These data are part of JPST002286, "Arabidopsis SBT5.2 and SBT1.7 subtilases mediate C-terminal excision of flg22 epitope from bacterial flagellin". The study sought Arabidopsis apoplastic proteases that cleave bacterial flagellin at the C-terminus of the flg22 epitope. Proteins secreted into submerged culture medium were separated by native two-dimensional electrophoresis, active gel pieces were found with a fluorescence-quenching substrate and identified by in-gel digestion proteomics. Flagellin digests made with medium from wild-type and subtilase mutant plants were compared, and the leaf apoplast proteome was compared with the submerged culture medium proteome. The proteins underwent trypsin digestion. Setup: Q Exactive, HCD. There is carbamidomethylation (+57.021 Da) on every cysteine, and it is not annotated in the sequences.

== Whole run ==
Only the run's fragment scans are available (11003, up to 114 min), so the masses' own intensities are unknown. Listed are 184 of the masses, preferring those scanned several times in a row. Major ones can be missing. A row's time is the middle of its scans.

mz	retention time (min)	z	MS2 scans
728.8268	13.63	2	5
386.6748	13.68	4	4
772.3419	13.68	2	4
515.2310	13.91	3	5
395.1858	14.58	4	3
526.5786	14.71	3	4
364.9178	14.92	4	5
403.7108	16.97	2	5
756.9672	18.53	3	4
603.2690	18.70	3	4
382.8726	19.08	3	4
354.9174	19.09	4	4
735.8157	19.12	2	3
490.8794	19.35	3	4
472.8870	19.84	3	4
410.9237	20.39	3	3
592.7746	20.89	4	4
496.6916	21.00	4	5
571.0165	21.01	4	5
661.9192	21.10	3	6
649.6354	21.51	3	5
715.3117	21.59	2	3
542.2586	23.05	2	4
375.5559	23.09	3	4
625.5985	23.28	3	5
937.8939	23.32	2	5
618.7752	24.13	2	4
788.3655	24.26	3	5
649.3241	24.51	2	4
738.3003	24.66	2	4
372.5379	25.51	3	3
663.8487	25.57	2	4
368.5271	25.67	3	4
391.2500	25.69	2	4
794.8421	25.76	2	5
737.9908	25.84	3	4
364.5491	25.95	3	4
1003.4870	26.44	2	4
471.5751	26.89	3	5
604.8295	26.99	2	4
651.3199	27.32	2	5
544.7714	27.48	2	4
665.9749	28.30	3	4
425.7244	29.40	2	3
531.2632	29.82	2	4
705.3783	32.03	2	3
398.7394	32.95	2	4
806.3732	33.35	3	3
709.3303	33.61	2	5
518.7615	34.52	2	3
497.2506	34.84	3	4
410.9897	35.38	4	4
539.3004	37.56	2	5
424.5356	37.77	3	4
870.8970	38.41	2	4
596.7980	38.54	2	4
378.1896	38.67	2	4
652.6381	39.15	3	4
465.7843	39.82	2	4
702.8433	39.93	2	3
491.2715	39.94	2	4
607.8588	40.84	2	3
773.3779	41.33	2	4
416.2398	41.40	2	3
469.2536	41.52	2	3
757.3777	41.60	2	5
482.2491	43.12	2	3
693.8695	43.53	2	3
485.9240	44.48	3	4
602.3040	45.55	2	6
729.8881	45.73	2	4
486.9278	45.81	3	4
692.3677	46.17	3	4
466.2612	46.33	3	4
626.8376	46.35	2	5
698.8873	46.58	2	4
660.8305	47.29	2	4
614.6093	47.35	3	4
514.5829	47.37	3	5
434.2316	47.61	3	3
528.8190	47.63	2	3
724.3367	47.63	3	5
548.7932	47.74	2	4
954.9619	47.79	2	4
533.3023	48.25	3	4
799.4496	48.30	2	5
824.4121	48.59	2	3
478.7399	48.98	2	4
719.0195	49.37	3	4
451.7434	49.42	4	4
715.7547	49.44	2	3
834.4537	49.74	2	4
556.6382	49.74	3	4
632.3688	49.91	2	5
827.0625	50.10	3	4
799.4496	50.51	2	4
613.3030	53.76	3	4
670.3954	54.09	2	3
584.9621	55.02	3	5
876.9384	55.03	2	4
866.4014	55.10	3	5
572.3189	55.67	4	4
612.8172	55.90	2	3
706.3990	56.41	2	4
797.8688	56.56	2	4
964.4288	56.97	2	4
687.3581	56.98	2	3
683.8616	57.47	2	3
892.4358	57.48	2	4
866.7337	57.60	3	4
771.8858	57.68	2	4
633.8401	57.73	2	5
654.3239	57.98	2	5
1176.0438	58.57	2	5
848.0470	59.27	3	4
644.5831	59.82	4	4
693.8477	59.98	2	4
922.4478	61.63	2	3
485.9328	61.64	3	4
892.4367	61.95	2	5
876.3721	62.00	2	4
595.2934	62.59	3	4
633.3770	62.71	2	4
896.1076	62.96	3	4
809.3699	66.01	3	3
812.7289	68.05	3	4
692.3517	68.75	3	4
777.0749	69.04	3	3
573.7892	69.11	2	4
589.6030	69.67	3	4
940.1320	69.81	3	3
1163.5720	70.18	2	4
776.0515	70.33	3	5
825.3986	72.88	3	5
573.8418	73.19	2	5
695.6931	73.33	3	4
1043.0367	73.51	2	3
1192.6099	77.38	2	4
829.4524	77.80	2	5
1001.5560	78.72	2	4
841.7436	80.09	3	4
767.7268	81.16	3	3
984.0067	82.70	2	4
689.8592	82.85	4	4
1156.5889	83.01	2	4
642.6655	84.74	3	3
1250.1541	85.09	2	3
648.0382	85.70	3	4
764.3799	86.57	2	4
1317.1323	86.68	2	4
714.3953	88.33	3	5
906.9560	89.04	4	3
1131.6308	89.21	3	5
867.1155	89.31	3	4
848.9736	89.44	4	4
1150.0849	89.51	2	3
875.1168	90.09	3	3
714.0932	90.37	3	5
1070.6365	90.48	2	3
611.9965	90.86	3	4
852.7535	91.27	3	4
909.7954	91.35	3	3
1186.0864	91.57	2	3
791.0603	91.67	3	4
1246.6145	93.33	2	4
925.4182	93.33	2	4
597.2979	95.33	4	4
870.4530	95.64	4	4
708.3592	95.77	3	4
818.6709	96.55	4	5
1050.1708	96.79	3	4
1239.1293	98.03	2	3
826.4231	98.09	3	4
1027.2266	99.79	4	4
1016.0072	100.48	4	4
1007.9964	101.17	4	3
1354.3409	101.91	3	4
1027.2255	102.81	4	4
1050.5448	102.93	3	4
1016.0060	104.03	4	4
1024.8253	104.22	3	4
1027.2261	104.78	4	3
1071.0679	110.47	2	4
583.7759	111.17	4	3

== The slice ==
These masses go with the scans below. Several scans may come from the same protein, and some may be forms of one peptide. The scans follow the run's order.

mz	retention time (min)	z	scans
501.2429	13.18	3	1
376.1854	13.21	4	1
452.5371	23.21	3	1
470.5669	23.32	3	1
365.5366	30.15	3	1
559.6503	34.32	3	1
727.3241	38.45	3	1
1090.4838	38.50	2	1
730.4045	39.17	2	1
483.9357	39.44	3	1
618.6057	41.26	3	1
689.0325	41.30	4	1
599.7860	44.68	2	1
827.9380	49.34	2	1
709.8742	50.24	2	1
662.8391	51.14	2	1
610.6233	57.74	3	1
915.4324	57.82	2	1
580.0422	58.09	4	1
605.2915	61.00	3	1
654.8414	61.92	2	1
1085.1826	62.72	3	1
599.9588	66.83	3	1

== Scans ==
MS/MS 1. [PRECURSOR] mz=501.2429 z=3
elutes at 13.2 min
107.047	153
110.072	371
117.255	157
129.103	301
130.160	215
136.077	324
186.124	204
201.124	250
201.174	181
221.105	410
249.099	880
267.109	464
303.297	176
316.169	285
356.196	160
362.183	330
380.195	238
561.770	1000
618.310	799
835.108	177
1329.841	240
Marked peaks: 561.770: y10++; 249.099: b2-H2O+; 618.310: y11++; 267.109: b2+; 110.072: H immonium; 362.183: b3-H2O+; 136.077: Y immonium; 316.169: y5++; 380.195: b3+
Best match: EHIAAYGEGNERR (fairly high)
Protein: Glutamine synthetase cytosolic isozyme 1-1 (GLN1-1, Q56WN1, Arabidopsis thaliana) (or a close relative)

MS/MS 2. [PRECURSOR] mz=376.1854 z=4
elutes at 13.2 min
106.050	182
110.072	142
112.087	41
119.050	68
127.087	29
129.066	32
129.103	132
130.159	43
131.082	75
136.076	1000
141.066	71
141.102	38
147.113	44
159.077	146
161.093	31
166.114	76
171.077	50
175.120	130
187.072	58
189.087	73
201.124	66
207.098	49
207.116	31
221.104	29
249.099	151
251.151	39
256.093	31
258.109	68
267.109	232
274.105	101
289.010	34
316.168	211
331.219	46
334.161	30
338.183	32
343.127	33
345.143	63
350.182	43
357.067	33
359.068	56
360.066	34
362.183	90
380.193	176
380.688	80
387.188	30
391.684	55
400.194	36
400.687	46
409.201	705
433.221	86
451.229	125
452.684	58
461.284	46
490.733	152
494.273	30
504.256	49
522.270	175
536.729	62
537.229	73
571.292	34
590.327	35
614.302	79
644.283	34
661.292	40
Same neutral mass as scan 1, at another charge and at about the same time. Shared peaks include scan 1's b2+, b3+ and y5++.
Marked peaks: 136.076: Y immonium; 409.201: y7++; 267.109: b2+; 316.168: y5++; 380.193: b3+; 522.270: b5+; 490.733: y8++; 249.099: b2-H2O+; 159.077: internal GE-CO; 110.072: H immonium; 175.120: y1+; 451.229: b4+; 362.183: b3-H2O+; 433.221: b4-H2O+; 380.688: y6++; 614.302: y5-NH3+; 166.114: y2++; 187.072: internal GE; 504.256: b5-H2O+; 331.219: y2+; 400.687: y7-NH3++; 112.087: R-NH3 immonium; 251.151: internal HI; 400.194: y7-H2O++; 494.273: a5+; 334.161: b6-H2O++
Best match: EHIAAYGEGNERR (high)
Protein: Glutamine synthetase cytosolic isozyme 1-1 (GLN1-1, Q56WN1, Arabidopsis thaliana) (or a close relative)

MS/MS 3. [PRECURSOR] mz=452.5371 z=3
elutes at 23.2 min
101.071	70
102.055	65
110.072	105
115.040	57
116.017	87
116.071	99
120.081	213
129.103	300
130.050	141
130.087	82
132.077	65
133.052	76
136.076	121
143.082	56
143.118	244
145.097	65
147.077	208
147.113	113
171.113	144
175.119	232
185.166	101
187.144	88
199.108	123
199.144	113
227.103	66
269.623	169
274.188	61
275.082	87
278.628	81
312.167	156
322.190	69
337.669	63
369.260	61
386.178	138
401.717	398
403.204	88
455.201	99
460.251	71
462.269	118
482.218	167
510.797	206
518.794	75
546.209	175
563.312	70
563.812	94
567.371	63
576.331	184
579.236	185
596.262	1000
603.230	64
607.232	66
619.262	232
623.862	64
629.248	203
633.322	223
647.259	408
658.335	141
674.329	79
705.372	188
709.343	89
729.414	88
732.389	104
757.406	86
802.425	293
Marked peaks: 596.262: y4+; 647.259: b6+; 175.119: y1+; 619.262: a6+; 120.081: F immonium; 629.248: b6-H2O+; 579.236: y4-NH3+; 546.209: b5+; 482.218: y3+; 386.178: b4+; 709.343: y5+; 275.082: internal GGC; 322.190: y2+
Best match: DRGGCTINCFR (high)
Protein: hypothetical protein (AN1_LOCUS16578, A0A654FK09, Arabidopsis thaliana)

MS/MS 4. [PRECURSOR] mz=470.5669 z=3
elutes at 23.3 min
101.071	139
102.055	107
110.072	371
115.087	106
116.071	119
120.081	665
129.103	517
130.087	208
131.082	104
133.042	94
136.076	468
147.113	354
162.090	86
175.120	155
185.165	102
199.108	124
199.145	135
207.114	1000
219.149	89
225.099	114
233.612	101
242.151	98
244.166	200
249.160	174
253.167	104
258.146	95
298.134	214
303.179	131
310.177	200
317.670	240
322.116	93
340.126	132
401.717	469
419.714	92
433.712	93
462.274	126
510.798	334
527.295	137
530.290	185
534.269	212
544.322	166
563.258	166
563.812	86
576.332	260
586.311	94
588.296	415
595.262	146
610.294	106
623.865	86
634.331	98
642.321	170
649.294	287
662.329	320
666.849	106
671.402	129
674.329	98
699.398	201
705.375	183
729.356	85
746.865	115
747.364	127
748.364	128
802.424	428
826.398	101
Marked peaks: 207.114: a2+; 120.081: F immonium; 129.103: y1-H2O+; 136.076: Y immonium; 588.296: y10++; 110.072: H immonium; 147.113: y1+; 662.329: b6+; 649.294: y5+; 534.269: y4+; 130.087: y1-NH3+; 310.177: y2+; 563.258: b5+; 340.126: internal DSH; 748.364: y6+; 634.331: a6+; 322.116: internal DSH-H2O
Best match: SFGRDVVDSHYK (high)
Protein: Glutamine synthetase cytosolic isozyme 1-1 (GLN1-1, Q56WN1, Arabidopsis thaliana)

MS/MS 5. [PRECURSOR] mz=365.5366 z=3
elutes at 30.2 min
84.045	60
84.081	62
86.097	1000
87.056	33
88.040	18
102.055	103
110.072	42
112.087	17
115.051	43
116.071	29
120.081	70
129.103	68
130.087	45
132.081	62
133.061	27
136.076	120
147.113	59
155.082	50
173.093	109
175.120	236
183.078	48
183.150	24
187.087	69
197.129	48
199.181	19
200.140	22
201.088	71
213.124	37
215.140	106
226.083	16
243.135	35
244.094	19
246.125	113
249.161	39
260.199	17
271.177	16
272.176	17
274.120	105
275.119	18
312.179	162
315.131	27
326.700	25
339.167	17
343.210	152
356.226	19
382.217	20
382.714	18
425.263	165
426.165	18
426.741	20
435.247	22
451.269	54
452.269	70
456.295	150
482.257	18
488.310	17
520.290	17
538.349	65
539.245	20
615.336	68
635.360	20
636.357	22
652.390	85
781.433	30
Marked peaks: 86.097: L/I immonium; 175.120: y1+; 425.263: y3+; 312.179: y2+; 173.093: internal EA-CO; 215.140: a2+; 102.055: E immonium; 652.390: y5+; 201.088: internal EA; 538.349: y4+; 84.045: E-H2O immonium; 183.078: internal EA-H2O; 110.072: H immonium; 243.135: b2+; 87.056: N immonium; 781.433: y6+; 315.131: internal AEN; 326.700: y5++; 635.360: y5-NH3+; 539.245: b5-H2O+; 426.741: y7++; 382.217: y6-H2O++; 244.094: internal EN; 482.257: y8-H2O++; 112.087: R-NH3 immonium; 226.083: internal EN-H2O
Best match: IEAENLLHR (high)
Protein: Isopentenyl-diphosphate Delta-isomerase I, chloroplastic (IPP1, Q38929, Arabidopsis thaliana)

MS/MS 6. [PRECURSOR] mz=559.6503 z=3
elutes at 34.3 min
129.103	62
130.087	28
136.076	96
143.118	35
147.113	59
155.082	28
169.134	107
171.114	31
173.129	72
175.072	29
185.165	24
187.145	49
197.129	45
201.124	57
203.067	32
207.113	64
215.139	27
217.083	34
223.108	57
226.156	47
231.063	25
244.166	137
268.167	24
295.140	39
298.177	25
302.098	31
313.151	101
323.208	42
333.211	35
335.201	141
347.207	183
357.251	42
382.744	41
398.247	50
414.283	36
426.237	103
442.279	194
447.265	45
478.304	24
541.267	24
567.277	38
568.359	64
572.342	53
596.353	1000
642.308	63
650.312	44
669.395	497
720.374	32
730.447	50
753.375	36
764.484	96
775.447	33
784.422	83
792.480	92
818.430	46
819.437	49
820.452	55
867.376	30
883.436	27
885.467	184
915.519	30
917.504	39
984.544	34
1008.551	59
Marked peaks: 596.353: b6+; 669.395: y6+; 442.279: b4+; 885.467: y8+; 347.207: b7++; 335.201: y6++; 244.166: y2+; 169.134: internal PV-CO; 426.237: internal PSQL; 313.151: internal PSQ; 764.484: a8+; 792.480: b8+; 784.422: y7+; 173.129: internal VT-CO; 568.359: a6+; 129.103: y1-H2O+; 1008.551: b10+; 147.113: y1+; 201.124: internal VT; 572.342: y5+; 187.145: internal TL-CO; 226.156: y2-H2O+; 447.265: b9++; 197.129: internal PV; 357.251: y3+; 295.140: internal PSQ-H2O; 567.277: internal PGPVTD; 414.283: a4+; 217.083: internal TD; 984.544: y9+; 775.447: b8-NH3+; 155.082: internal PG; 130.087: y1-NH3+; 215.139: internal TL; 298.177: internal PVT; 268.167: internal LPG
Best match: ARTLPGPVTDPSQLPK (high)
Protein: Glutamine synthetase cytosolic isozyme 1-1 (GLN1-1, Q56WN1, Arabidopsis thaliana) (or a close relative)

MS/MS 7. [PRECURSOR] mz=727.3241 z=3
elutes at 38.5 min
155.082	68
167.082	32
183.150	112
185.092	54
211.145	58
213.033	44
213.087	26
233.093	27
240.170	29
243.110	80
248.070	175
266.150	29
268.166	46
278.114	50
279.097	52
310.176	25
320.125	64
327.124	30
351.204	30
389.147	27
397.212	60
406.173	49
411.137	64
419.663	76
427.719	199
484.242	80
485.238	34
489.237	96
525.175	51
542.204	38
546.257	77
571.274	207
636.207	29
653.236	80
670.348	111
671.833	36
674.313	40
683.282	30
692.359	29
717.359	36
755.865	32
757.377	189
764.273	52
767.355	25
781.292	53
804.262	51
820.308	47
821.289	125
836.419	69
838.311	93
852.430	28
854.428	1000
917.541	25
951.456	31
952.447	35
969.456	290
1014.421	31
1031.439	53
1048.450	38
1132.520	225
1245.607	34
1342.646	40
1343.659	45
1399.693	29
Marked peaks: 854.428: y8+; 969.456: y9+; 1132.520: y10+; 571.274: y5+; 427.719: y8++; 757.377: y7+; 248.070: b2+; 821.289: b7-NH3+; 183.150: internal PL-CO; 670.348: y6+; 489.237: internal PLYD; 838.311: b7+; 484.242: y4+; 653.236: b5+; 243.110: internal NQ; 836.419: y8-H2O+; 155.082: internal GP; 411.137: b3+; 397.212: y3+; 211.145: internal PL; 185.092: internal PS; 781.292: b6+; 1031.439: b9-NH3+; 279.097: internal YD; 764.273: b6-NH3+; 525.175: b4+; 278.114: internal YN; 406.173: internal YNQ; 820.308: b7-H2O+; 268.166: internal GPL; 1343.659: y12+ iso1; 1342.646: y12+; 1048.450: b9+; 671.833: y12++; 485.238: y9++; 1245.607: y11+; 167.082: internal PS-H2O; 755.865: y14-NH3++; 951.456: y9-H2O+; 1399.693: y13+; 636.207: b5-NH3+; 213.087: internal DP; 310.176: y2+
Best match: SCYNQQGPLYDPSVSSSYK (high)
Protein: At1g79720 (At1g79720, Q8RX60, Arabidopsis thaliana)

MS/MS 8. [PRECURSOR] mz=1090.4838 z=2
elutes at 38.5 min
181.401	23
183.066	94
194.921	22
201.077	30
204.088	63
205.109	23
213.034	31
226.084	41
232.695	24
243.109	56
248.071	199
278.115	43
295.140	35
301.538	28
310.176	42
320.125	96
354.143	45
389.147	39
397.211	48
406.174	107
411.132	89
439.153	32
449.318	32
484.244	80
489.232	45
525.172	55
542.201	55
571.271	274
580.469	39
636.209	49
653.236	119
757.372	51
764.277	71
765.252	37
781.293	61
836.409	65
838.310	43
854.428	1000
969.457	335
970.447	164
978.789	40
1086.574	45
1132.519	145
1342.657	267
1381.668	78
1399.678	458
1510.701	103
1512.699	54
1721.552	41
The same neutral mass as scan 7, at another charge and at about the same time. The peaks in common include that scan's y4+, y5+, y7+, y8+, y9+, y10+, y12+ and y13+.
Marked peaks: 854.428: y8+; 1399.678: y13+; 969.457: y9+; 571.271: y5+; 1342.657: y12+; 248.071: b2+; 1132.519: y10+; 653.236: b5+; 406.174: internal YNQ; 1510.701: y14-NH3+; 411.132: b3+; 484.244: y4+; 1381.668: y13-H2O+; 764.277: b6-NH3+; 836.409: y8-H2O+; 781.293: b6+; 243.109: internal NQ; 525.172: b4+; 757.372: y7+; 636.209: b5-NH3+; 397.211: y3+; 489.232: internal PLYD; 838.310: b7+; 278.115: internal YN; 310.176: y2+
Best match: SCYNQQGPLYDPSVSSSYK (high)
Protein: At1g79720 (At1g79720, Q8RX60, Arabidopsis thaliana)

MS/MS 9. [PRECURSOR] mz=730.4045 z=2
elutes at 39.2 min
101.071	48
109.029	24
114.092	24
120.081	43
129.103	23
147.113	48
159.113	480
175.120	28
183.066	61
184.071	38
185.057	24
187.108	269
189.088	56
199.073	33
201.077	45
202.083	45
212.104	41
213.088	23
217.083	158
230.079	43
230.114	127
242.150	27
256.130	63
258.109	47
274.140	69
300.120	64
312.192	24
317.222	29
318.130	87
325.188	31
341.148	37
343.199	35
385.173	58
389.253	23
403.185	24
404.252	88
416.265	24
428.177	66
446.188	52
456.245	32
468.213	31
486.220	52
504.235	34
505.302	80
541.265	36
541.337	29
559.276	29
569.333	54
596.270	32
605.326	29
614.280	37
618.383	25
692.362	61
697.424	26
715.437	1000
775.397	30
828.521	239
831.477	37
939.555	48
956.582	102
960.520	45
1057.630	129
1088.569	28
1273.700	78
Marked peaks: 715.437: y7+; 159.113: a2+; 187.108: b2+; 828.521: y8+; 217.083: internal SE; 1057.630: y10+; 230.114: internal TQ; 956.582: y9+; 404.252: y4+; 318.130: internal SET; 505.302: y5+; 1273.700: y12+; 274.140: b3+; 300.120: internal SET-H2O; 256.130: b3-H2O+; 385.173: b4-H2O+; 189.088: internal TS; 569.333: internal PLTSGI; 486.220: b5-H2O+; 446.188: internal SETQ; 101.071: Q immonium; 147.113: y1+; 939.555: y9-NH3+; 212.104: internal TQ-H2O; 614.280: b6-H2O+; 343.199: internal TQI; 504.235: b5+; 199.073: internal SE-H2O; 456.245: internal PLTSG; 325.188: internal TQI-H2O; 317.222: y3+; 242.150: internal QI; 697.424: y7-H2O+; 618.383: y6+; 403.185: b4+; 312.192: internal PLT; 129.103: y1-H2O+
Best match: SVSETQIPLTSGIK (high)
Protein: At1g79720 (At1g79720, Q8RX60, Arabidopsis thaliana)

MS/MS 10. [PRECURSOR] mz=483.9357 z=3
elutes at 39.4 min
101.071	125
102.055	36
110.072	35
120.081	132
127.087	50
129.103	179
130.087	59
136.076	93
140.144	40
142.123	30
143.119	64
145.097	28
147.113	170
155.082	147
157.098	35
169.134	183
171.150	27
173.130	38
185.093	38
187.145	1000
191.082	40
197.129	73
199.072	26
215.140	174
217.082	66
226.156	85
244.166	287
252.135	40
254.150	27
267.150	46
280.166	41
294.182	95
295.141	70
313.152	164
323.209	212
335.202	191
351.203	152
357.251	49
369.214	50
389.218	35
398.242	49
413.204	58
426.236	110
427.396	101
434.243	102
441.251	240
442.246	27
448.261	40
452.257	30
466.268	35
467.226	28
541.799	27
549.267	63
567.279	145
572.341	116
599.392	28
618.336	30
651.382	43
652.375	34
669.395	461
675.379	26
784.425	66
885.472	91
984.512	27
Compared with scan 6, the neutral mass is about 227.14 Da lighter. Shared peaks include that scan's y1+, y2+, y3+, y5+, y6+, y6++, y7+ and y8+. Moved by the same mass: scan 6's b4+ to 215.140 (b2+ here), b6+ to 369.214 (b4+ here).
Marked peaks: 187.145: a2+; 669.395: y6+; 244.166: y2+; 335.202: y6++; 129.103: y1-H2O+; 215.140: b2+; 147.113: y1+; 313.152: internal PSQ; 351.203: b4-H2O+; 155.082: internal PG; 567.279: internal PGPVTD; 101.071: Q immonium; 572.341: y5+; 426.236: internal PSQL; 294.182: b3-H2O+; 885.472: y8+; 226.156: y2-H2O+; 197.129: b2-H2O+; 295.141: internal PSQ-H2O; 784.425: y7+; 217.082: internal TD; 130.087: y1-NH3+; 413.204: internal PVTD; 369.214: b4+; 127.087: internal PG-CO; 357.251: y3+; 651.382: y6-H2O+; 252.135: internal PGP; 448.261: b5-H2O+; 185.093: internal PS; 157.098: internal PS-CO; 466.268: b5+; 652.375: y6-NH3+; 618.336: y12++; 254.150: internal GPV; 199.072: internal TD-H2O
Best match: TLPGPVTDPSQLPK (high)
Protein: Glutamine synthetase cytosolic isozyme 1-1 (GLN1-1, Q56WN1, Arabidopsis thaliana) (or a close relative)

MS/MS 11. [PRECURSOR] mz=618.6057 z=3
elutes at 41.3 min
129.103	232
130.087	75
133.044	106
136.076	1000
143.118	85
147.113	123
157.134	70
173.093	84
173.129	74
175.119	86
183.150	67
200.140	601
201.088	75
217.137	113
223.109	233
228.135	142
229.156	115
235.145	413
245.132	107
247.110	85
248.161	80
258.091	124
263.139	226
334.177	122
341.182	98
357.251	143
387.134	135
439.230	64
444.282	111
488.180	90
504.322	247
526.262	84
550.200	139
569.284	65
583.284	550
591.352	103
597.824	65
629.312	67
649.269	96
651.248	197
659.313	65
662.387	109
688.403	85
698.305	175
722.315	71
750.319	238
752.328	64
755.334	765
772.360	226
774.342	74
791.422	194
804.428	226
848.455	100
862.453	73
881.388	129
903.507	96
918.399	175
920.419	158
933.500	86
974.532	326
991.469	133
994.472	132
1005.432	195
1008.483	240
Marked peaks: 136.076: Y immonium; 755.334: y7+; 583.284: y5+; 750.319: b6+; 651.248: b5+; 1005.432: y9+; 918.399: y8+; 698.305: y6+; 550.200: internal PCEY; 387.134: internal PCE; 133.044: C(cam) immonium; 649.269: internal PCEYV; 488.180: b4+; 175.119: y1+; 526.262: y4+; 722.315: a6+; 439.230: y3+
Best match: TPCEYVVSYGDGSYTR (high)
Protein: At1g79720 (At1g79720, Q8RX60, Arabidopsis thaliana)

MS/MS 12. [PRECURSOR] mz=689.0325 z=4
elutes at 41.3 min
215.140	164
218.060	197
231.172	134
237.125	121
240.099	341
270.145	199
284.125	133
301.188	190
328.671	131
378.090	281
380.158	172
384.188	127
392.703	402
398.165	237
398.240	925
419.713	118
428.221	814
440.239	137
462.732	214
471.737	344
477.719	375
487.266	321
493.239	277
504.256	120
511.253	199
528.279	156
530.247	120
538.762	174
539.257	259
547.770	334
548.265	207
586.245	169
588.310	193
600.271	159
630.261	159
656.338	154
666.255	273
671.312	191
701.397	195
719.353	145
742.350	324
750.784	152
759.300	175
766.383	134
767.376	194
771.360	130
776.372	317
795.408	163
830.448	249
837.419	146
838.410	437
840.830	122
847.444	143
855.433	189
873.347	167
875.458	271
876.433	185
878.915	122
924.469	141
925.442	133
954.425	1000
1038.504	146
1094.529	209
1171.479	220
Marked peaks: 954.425: y9+; 477.719: y9++; 742.350: y7+; 378.090: internal CGC; 666.255: y12++; 1171.479: y11+; 671.312: y6+; 759.300: y13++; 586.245: y11++; 873.347: b9+; 600.271: y5+; 630.261: internal PVCGTD; 750.784: y13-NH3++; 440.239: y4+; 284.125: b3+; 840.830: y14++
Best match: ADPVCGTDGVTYWCGCPDAACHGAR (fairly high)
Protein: hypothetical protein (AN1_LOCUS16578, A0A654FK09, Arabidopsis thaliana)
Further peaks fit a co-eluting peptide: RNSFVDGVYGTTCPIPPGK, charge 3, m/z 689.01; its peaks: 301.188: y3+; 398.240: y4+; 719.353: b6+; 776.372: b7+; 1038.504: b9+

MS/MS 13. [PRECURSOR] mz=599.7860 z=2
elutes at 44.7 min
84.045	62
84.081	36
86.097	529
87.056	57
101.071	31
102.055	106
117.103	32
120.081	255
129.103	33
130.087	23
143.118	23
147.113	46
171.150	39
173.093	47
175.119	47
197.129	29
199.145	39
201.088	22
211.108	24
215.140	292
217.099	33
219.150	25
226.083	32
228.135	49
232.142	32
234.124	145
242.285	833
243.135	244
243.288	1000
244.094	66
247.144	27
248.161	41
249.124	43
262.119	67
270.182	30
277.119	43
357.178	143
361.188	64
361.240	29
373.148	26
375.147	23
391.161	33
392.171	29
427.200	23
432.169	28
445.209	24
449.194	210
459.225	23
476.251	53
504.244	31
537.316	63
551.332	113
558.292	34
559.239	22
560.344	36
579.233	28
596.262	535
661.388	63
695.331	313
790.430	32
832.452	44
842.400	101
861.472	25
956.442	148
Marked peaks: 596.262: y5+; 86.097: L/I immonium; 695.331: y6+; 215.140: a2+; 120.081: F immonium; 243.135: b2+; 449.194: y4+; 956.442: y8+; 234.124: internal NF-CO; 357.178: b3+; 102.055: E immonium; 842.400: y7+; 262.119: internal NF; 244.094: internal EN; 361.188: internal NFV; 84.045: E-H2O immonium; 87.056: N immonium; 476.251: a4+; 175.119: y1+; 391.161: internal ENF; 226.083: internal EN-H2O; 232.142: y2+; 504.244: b4+; 392.171: y3+; 432.169: y4-NH3+; 579.233: y5-NH3+; 247.144: internal FV; 219.150: internal FV-CO; 375.147: y3-NH3+
Best match: LENFVFGCGR (high)
Protein: At1g79720 (At1g79720, Q8RX60, Arabidopsis thaliana)

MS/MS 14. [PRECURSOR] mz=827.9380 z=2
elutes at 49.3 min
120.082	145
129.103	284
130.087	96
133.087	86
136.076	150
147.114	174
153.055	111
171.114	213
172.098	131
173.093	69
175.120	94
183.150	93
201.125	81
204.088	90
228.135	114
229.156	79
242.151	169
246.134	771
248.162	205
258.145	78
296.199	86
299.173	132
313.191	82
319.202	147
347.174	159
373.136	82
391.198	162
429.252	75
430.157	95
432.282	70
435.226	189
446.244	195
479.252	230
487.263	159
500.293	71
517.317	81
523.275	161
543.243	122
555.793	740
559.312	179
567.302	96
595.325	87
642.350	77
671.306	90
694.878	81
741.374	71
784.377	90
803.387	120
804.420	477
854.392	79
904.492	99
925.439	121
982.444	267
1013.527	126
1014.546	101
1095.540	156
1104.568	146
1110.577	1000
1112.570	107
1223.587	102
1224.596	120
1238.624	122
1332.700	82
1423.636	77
Marked peaks: 1110.577: y10+; 555.793: y10++; 171.114: b2+; 487.263: y4+; 120.082: F immonium; 1013.527: y9+; 1238.624: y12+; 803.387: y7+; 175.120: y1+
Best match: VAVFGAPPIGCVPSQR (fairly high)
Protein: GDSL esterase/lipase EXL3 (EXL3, Q94CH6, Arabidopsis thaliana)

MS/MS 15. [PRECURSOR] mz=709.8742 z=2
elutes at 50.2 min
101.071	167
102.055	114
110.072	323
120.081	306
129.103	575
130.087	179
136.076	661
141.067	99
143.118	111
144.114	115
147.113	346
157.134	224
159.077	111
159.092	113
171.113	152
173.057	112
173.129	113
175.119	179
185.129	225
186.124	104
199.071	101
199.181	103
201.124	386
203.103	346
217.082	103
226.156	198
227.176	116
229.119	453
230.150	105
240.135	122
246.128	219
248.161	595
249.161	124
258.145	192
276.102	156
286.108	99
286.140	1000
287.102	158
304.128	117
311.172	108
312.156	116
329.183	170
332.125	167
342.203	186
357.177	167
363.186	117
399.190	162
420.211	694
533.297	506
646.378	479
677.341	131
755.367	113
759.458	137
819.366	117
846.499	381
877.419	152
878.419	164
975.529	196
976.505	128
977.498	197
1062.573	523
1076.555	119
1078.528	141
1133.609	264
Marked peaks: 286.140: b3+; 420.211: y4+; 248.161: y2+; 129.103: y1-H2O+; 1062.573: y10+; 533.297: y5+; 646.378: y6+; 229.119: internal DL; 201.124: internal SI; 846.499: y8+; 147.113: y1+; 1133.609: y11+; 185.129: internal LA; 157.134: internal LA-CO; 975.529: y9+; 258.145: a3+; 130.087: y1-NH3+; 329.183: a4+; 357.177: b4+; 171.113: internal LG; 759.458: y7+; 363.186: y3+; 227.176: internal IL; 102.055: E immonium; 173.129: internal SI-CO; 755.367: b8-H2O+; 173.057: b2+; 143.118: internal LG-CO; 159.077: internal AS; 230.150: y2-H2O+; 199.181: internal IL-CO; 217.082: internal SE; 199.071: internal SE-H2O; 141.067: internal AS-H2O
Best match: GDLASESILLGDTK (high)
Protein: At1g79720 (At1g79720, Q8RX60, Arabidopsis thaliana)

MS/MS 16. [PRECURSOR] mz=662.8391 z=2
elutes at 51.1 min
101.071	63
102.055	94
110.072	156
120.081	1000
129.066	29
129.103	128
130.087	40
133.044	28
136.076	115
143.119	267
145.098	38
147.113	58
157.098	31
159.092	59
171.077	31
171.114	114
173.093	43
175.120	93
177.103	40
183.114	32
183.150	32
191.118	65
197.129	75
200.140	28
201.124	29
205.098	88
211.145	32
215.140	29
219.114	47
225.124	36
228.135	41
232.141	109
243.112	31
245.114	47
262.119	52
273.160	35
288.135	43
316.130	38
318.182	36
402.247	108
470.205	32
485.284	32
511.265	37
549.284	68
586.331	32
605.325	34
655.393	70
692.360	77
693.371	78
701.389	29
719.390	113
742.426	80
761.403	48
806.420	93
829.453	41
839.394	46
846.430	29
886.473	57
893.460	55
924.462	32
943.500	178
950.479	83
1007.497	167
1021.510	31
Marked peaks: 120.081: F immonium; 143.119: a2+; 943.500: y11-CH4SO+; 1007.497: y11+; 171.114: b2+; 719.390: y7+; 232.141: y2+; 402.247: y4+; 806.420: y8+; 175.120: y1+; 205.098: internal FG; 950.479: y10+; 742.426: y8-CH4SO+; 655.393: y7-CH4SO+; 549.284: y5+; 886.473: y10-CH4SO+; 893.460: y9+; 262.119: internal FGG; 228.135: internal GLG; 829.453: y9-CH4SO+; 177.103: internal FG-CO; 318.182: b3+; 485.284: y5-CH4SO+
Best match: GLFGGSSGLM(+15.99)GLGR (high)
Protein: At1g79720 (At1g79720, Q8RX60, Arabidopsis thaliana)

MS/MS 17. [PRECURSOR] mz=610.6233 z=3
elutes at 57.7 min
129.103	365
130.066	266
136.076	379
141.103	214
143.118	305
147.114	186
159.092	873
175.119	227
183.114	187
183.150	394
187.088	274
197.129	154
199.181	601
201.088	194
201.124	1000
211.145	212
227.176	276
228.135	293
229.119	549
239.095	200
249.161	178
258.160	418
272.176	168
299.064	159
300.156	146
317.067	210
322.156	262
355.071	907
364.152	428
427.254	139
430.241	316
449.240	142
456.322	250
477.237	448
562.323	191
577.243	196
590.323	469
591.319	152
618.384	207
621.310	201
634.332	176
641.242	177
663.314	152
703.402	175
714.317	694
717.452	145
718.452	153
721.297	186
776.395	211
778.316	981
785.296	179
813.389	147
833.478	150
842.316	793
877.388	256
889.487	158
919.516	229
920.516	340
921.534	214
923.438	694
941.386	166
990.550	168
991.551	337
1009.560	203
Marked peaks: 778.316: y8-CH4SO+; 159.092: W immonium; 842.316: y8+; 199.181: a2+; 590.323: b5+; 477.237: internal IAEY; 364.152: internal AEY; 136.076: Y immonium; 227.176: b2+; 322.156: y2+; 877.388: y9-CH4SO+; 175.119: y1+; 577.243: y5-CH4SO+; 562.323: a5+; 721.297: y7-CH4SO+; 785.296: y7+; 641.242: y5+; 703.402: b6+; 941.386: y9+; 889.487: b7+; 427.254: b4+
Best match: IIAEYIWVGGSGM(+15.99)DM(+15.99)R (high)
Protein: Glutamine synthetase cytosolic isozyme 1-1 (GLN1-1, Q56WN1, Arabidopsis thaliana) (or a close relative)

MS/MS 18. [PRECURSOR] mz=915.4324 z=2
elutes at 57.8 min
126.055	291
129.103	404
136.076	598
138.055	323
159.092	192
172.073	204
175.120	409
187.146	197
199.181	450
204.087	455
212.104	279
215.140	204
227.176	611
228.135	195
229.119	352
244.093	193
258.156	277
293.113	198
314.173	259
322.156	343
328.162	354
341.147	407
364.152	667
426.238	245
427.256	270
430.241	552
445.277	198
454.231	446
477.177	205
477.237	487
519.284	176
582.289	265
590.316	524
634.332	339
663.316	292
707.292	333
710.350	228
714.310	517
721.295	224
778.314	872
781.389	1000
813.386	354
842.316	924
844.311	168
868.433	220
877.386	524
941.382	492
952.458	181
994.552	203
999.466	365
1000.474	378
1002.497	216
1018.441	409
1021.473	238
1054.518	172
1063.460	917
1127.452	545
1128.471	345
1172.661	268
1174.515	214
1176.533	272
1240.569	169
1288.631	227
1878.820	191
The same neutral mass as scan 17, at another charge and at about the same time. Recurring here: that scan's b2+, b4+, b5+, y1+, y2+, y8+ and y9+.
Marked peaks: 842.316: y8+; 1063.460: y10-CH4SO+; 778.314: y8-CH4SO+; 364.152: internal AEY; 227.176: b2+; 136.076: Y immonium; 1127.452: y10+; 590.316: b5+; 877.386: y9-CH4SO+; 941.382: y9+; 477.237: internal IAEY; 199.181: a2+; 175.120: y1+; 322.156: y2+; 258.156: y2-CH4SO+; 427.256: b4+; 314.173: internal IAE; 721.295: y7-CH4SO+; 159.092: W immonium
Best match: IIAEYIWVGGSGM(+15.99)DM(+15.99)R (high)
Protein: Glutamine synthetase cytosolic isozyme 1-1 (GLN1-1, Q56WN1, Arabidopsis thaliana) (or a close relative)

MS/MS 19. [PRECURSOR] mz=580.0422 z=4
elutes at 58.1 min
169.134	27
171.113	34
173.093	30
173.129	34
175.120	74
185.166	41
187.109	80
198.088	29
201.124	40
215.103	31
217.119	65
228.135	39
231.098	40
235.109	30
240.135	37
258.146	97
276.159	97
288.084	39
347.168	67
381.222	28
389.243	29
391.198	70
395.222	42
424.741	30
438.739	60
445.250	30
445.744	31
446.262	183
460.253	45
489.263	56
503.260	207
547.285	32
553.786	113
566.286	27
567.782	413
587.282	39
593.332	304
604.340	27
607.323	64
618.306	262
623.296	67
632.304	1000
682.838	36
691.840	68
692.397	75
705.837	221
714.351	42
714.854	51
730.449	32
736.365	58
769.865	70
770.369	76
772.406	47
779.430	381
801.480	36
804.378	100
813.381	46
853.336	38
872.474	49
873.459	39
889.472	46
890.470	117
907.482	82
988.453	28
Marked peaks: 632.304: b10++; 567.782: b9++; 779.430: y7+; 593.332: y5+; 705.837: b11++; 503.260: b8++; 446.262: y4+; 890.470: y8-NH3+; 804.378: b13-H2O++; 276.159: y2+; 258.146: y2-H2O+; 907.482: y8+; 187.109: internal SV; 770.369: b12++ iso1; 692.397: y6+; 391.198: internal SVFG; 769.865: b12++; 623.296: b10-H2O++; 438.739: b7++; 772.406: b6-NH3+; 813.381: b13++; 889.472: y8-H2O+; 395.222: b6++; 201.124: internal LS; 171.113: internal GI; 173.129: internal LS-CO; 235.109: internal AY; 389.243: y3+
Best match: RREAYLSEEEFQSVFGIEK (high)
Protein: Villin-2 (VLN2, O81644, Arabidopsis thaliana)

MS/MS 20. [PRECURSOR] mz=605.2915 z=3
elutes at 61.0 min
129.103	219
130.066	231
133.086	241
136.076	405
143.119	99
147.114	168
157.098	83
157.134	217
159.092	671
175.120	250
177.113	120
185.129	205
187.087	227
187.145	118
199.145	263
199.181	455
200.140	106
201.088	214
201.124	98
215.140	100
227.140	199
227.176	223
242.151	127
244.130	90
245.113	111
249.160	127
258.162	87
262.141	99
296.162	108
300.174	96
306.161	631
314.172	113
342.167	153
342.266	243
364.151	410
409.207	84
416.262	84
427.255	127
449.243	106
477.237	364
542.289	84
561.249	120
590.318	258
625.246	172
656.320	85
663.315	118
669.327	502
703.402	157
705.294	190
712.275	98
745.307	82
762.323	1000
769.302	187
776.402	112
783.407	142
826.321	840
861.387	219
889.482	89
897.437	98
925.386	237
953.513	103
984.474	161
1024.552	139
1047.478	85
Against scan 17, this peptide measures about 16.00 Da lighter. Recurring here: scan 17's b2+, b4+, b5+, b6+, b7+ and y1+. Shifted by that mass: scan 17's y2+ to 306.161, y5+ to 625.246, y7+ to 769.302, y8+ to 826.321, y9+ to 925.386.
Marked peaks: 762.323: y8-CH4SO+; 826.321: y8+; 159.092: W immonium; 306.161: y2+; 199.181: a2+; 364.151: internal AEY; 136.076: Y immonium; 477.237: internal IAEY; 590.318: b5+; 175.120: y1+; 925.386: y9+; 227.176: b2+; 861.387: y9-CH4SO+; 769.302: y7+; 625.246: y5+; 703.402: b6+; 427.255: b4+; 561.249: y5-CH4SO+; 314.172: internal IAE; 296.162: internal IAE-H2O; 712.275: y6+; 889.482: b7+
Best match: IIAEYIWVGGSGM(+15.99)DMR (high)
Protein: Glutamine synthetase cytosolic isozyme 1-1 (GLN1-1, Q56WN1, Arabidopsis thaliana) (or a close relative)

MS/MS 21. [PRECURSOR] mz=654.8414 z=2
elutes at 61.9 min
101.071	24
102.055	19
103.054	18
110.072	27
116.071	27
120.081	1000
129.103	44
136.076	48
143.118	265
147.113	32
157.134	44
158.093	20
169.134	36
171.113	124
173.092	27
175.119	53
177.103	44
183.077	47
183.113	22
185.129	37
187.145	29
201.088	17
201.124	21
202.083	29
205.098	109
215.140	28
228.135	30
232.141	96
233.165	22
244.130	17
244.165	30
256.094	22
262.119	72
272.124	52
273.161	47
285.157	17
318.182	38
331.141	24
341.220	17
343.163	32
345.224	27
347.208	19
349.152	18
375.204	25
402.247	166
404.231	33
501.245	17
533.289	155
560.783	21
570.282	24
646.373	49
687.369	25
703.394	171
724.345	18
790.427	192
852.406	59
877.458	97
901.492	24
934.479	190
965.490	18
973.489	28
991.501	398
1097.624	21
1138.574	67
Against scan 16, the neutral mass is about 16.00 Da lighter. Recurring here: scan 16's b2+, b3+, y1+, y2+ and y4+. Moved by the same mass: that scan's y5+ to 533.289, y7+ to 703.394, y8+ to 790.427, y9+ to 877.458, y10+ to 934.479.
Marked peaks: 120.081: F immonium; 991.501: y11+; 143.118: a2+; 790.427: y8+; 934.479: y10+; 703.394: y7+; 402.247: y4+; 533.289: y5+; 171.113: b2+; 205.098: internal FG; 877.458: y9+; 232.141: y2+; 262.119: internal FGG; 1138.574: y12+; 175.119: y1+; 646.373: y6+; 177.103: internal FG-CO; 318.182: b3+; 228.135: internal GLG; 202.083: internal GGS; 973.489: y11-H2O+; 345.224: y3+; 375.204: b4+; 560.783: y12-H2O++; 158.093: y1-NH3+; 347.208: a4+; 349.152: internal FGGS; 501.245: b6-H2O+
Best match: GLFGGSSGLMGLGR (high)
Protein: At1g79720 (At1g79720, Q8RX60, Arabidopsis thaliana)
Further peaks fit a co-eluting peptide: DGVAIGAFAAMER, charge 2, m/z 654.32; its peaks: 272.124: b3+; 343.163: b4+; 724.345: y6+; 852.406: y8+; 965.490: y9+

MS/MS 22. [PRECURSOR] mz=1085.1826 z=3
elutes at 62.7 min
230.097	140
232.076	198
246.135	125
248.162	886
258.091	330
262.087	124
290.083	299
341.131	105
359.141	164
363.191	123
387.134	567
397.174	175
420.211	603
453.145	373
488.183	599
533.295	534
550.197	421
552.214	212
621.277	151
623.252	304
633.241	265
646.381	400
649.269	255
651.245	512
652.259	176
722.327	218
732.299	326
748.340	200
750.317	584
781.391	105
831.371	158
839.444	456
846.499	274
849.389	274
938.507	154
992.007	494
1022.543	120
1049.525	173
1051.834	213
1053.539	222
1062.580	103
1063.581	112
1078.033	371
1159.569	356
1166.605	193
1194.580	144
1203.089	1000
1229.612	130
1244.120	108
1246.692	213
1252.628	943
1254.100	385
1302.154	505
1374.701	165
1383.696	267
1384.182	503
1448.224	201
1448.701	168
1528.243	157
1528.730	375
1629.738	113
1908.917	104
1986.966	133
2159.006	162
Against scan 11, the neutral mass is about 1399.73 Da heavier. Recurring here: that scan's b4+, b5+ and b6+.
Marked peaks: 1203.089: y23++; 1252.628: y24++; 248.162: y2+; 420.211: y4+; 488.183: b4+; 750.317: b6+; 387.134: internal PCE; 533.295: y5+; 651.245: b5+; 1302.154: y25++; 992.007: y19++; 550.197: internal PCEY; 646.381: y6+; 453.145: internal CEY; 1078.033: y21++; 1159.569: y22++; 258.091: internal PC; 732.299: b6-H2O+; 623.252: a5+; 290.083: internal CE; 849.389: b7+; 846.499: y8+; 1383.696: y26++; 633.241: b5-H2O+; 649.269: internal PCEYV; 722.327: a6+; 1246.692: y12+; 552.214: internal CEYV; 1448.224: y27++; 748.340: internal PCEYVV; 1049.525: y20++; 1374.701: y26-H2O++; 359.141: b3+; 831.371: b7-H2O+; 1528.243: y28++; 1194.580: y23-NH3++; 230.097: internal PC-CO; 262.087: internal CE-CO; 363.191: y3+; 1063.581: y10+ iso1; 1244.120: y24-NH3++; 341.131: b3-H2O+; 1062.580: y10+
Best match: TPCEYVVSYGDGSYTRGDLASESILLGDTK (high)
Protein: At1g79720 (At1g79720, Q8RX60, Arabidopsis thaliana)

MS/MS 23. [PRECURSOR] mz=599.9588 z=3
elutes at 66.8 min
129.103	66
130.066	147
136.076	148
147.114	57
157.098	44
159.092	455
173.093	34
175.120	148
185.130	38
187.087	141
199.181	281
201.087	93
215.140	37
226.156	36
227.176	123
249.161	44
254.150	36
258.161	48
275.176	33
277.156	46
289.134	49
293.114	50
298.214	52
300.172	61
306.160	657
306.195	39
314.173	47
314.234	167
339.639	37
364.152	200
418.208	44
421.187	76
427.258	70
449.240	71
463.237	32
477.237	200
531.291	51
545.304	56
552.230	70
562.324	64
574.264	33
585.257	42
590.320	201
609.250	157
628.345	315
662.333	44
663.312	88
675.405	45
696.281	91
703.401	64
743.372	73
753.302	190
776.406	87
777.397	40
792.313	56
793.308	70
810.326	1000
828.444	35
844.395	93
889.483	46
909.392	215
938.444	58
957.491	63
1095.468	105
Compared with scan 20, this peptide measures about 16.00 Da lighter. Recurring here: that scan's b2+, b4+, b5+, b6+, b7+, y1+ and y2+. Shifted by that mass: that scan's y5+ to 609.250, y6+ to 696.281, y7+ to 753.302, y8+ to 810.326, y9+ to 909.392.
Marked peaks: 810.326: y8+; 306.160: y2+; 159.092: W immonium; 199.181: a2+; 909.392: y9+; 590.320: b5+; 364.152: internal AEY; 477.237: internal IAEY; 753.302: y7+; 609.250: y5+; 175.120: y1+; 136.076: Y immonium; 227.176: b2+; 1095.468: y10+; 201.087: internal AE; 696.281: y6+; 421.187: y3+; 552.230: y4+; 427.258: b4+; 129.103: internal VG-CO; 703.401: b6+; 562.324: a5+; 300.172: internal IW; 792.313: y8-H2O+; 298.214: b3+; 293.114: internal EY; 289.134: y2-NH3+; 314.173: internal IAE; 277.156: internal YI; 889.483: b7+; 675.405: a6+; 157.098: internal VG; 249.161: internal YI-CO; 185.130: internal IA; 339.639: y6-H2O++; 173.093: internal AE-CO; 463.237: internal YIW
Best match: IIAEYIWVGGSGMDMR (high)
Protein: Glutamine synthetase cytosolic isozyme 1-1 (GLN1-1, Q56WN1, Arabidopsis thaliana) (or a close relative)
Further peaks fit a co-eluting peptide: MVTHIFDLVDPLNER, charge 3, m/z 600.31; its peaks: 418.208: y3+; 531.291: y4+; 628.345: y5+; 743.372: y6+; 957.491: b8+

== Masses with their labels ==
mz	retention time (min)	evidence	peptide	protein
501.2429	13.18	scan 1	EHIAAYGEGNERR	GLN1-1 (or a close relative)
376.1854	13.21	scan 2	EHIAAYGEGNERR	GLN1-1 (or a close relative)
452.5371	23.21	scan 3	DRGGCTINCFR	hypothetical protein (A0A654FK09)
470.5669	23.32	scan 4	SFGRDVVDSHYK	GLN1-1
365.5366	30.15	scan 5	IEAENLLHR	IPP1
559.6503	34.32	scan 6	ARTLPGPVTDPSQLPK	GLN1-1 (or a close relative)
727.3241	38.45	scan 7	SCYNQQGPLYDPSVSSSYK	At1g79720 (Q8RX60)
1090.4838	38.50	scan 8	SCYNQQGPLYDPSVSSSYK	At1g79720 (Q8RX60)
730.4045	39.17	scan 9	SVSETQIPLTSGIK	At1g79720 (Q8RX60)
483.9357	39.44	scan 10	TLPGPVTDPSQLPK	GLN1-1 (or a close relative)
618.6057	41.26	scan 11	TPCEYVVSYGDGSYTR	At1g79720 (Q8RX60)
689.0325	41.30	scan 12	ADPVCGTDGVTYWCGCPDAACHGAR	hypothetical protein (A0A654FK09)
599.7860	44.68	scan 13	LENFVFGCGR	At1g79720 (Q8RX60)
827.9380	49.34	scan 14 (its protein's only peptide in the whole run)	VAVFGAPPIGCVPSQR	EXL3 (rests on one peptide)
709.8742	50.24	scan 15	GDLASESILLGDTK	At1g79720 (Q8RX60)
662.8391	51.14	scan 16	GLFGGSSGLM(+15.99)GLGR	At1g79720 (Q8RX60)
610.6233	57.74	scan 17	IIAEYIWVGGSGM(+15.99)DM(+15.99)R	GLN1-1 (or a close relative)
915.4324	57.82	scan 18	IIAEYIWVGGSGM(+15.99)DM(+15.99)R	GLN1-1 (or a close relative)
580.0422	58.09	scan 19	RREAYLSEEEFQSVFGIEK	VLN2
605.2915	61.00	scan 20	IIAEYIWVGGSGM(+15.99)DMR	GLN1-1 (or a close relative)
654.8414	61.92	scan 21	GLFGGSSGLMGLGR	At1g79720 (Q8RX60)
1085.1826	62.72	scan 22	TPCEYVVSYGDGSYTRGDLASESILLGDTK	At1g79720 (Q8RX60)
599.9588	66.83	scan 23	IIAEYIWVGGSGMDMR	GLN1-1 (or a close relative)

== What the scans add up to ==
- Scans 1, 2, 4, 6, 10, 17, 18, 20 and 23: 5 peptides of Glutamine synthetase cytosolic isozyme 1-1 (GLN1-1, Q56WN1, Arabidopsis thaliana). These scans cover residues 19-34, 37-52, 166-177 and 279-291 of its 356 residues. 4 of the peptides could also come from a close relative.
- Scans 3 and 12: 2 peptides of hypothetical protein (AN1_LOCUS16578, A0A654FK09, Arabidopsis thaliana). These scans cover residues 40-75 of its 117 residues.
- Scans 7, 8, 9, 11, 13, 15, 16, 21 and 22: 7 peptides of At1g79720 (At1g79720, Q8RX60, Arabidopsis thaliana). These scans cover residues 116-129, 166-184, 215-254 and 258-271 of its 484 residues.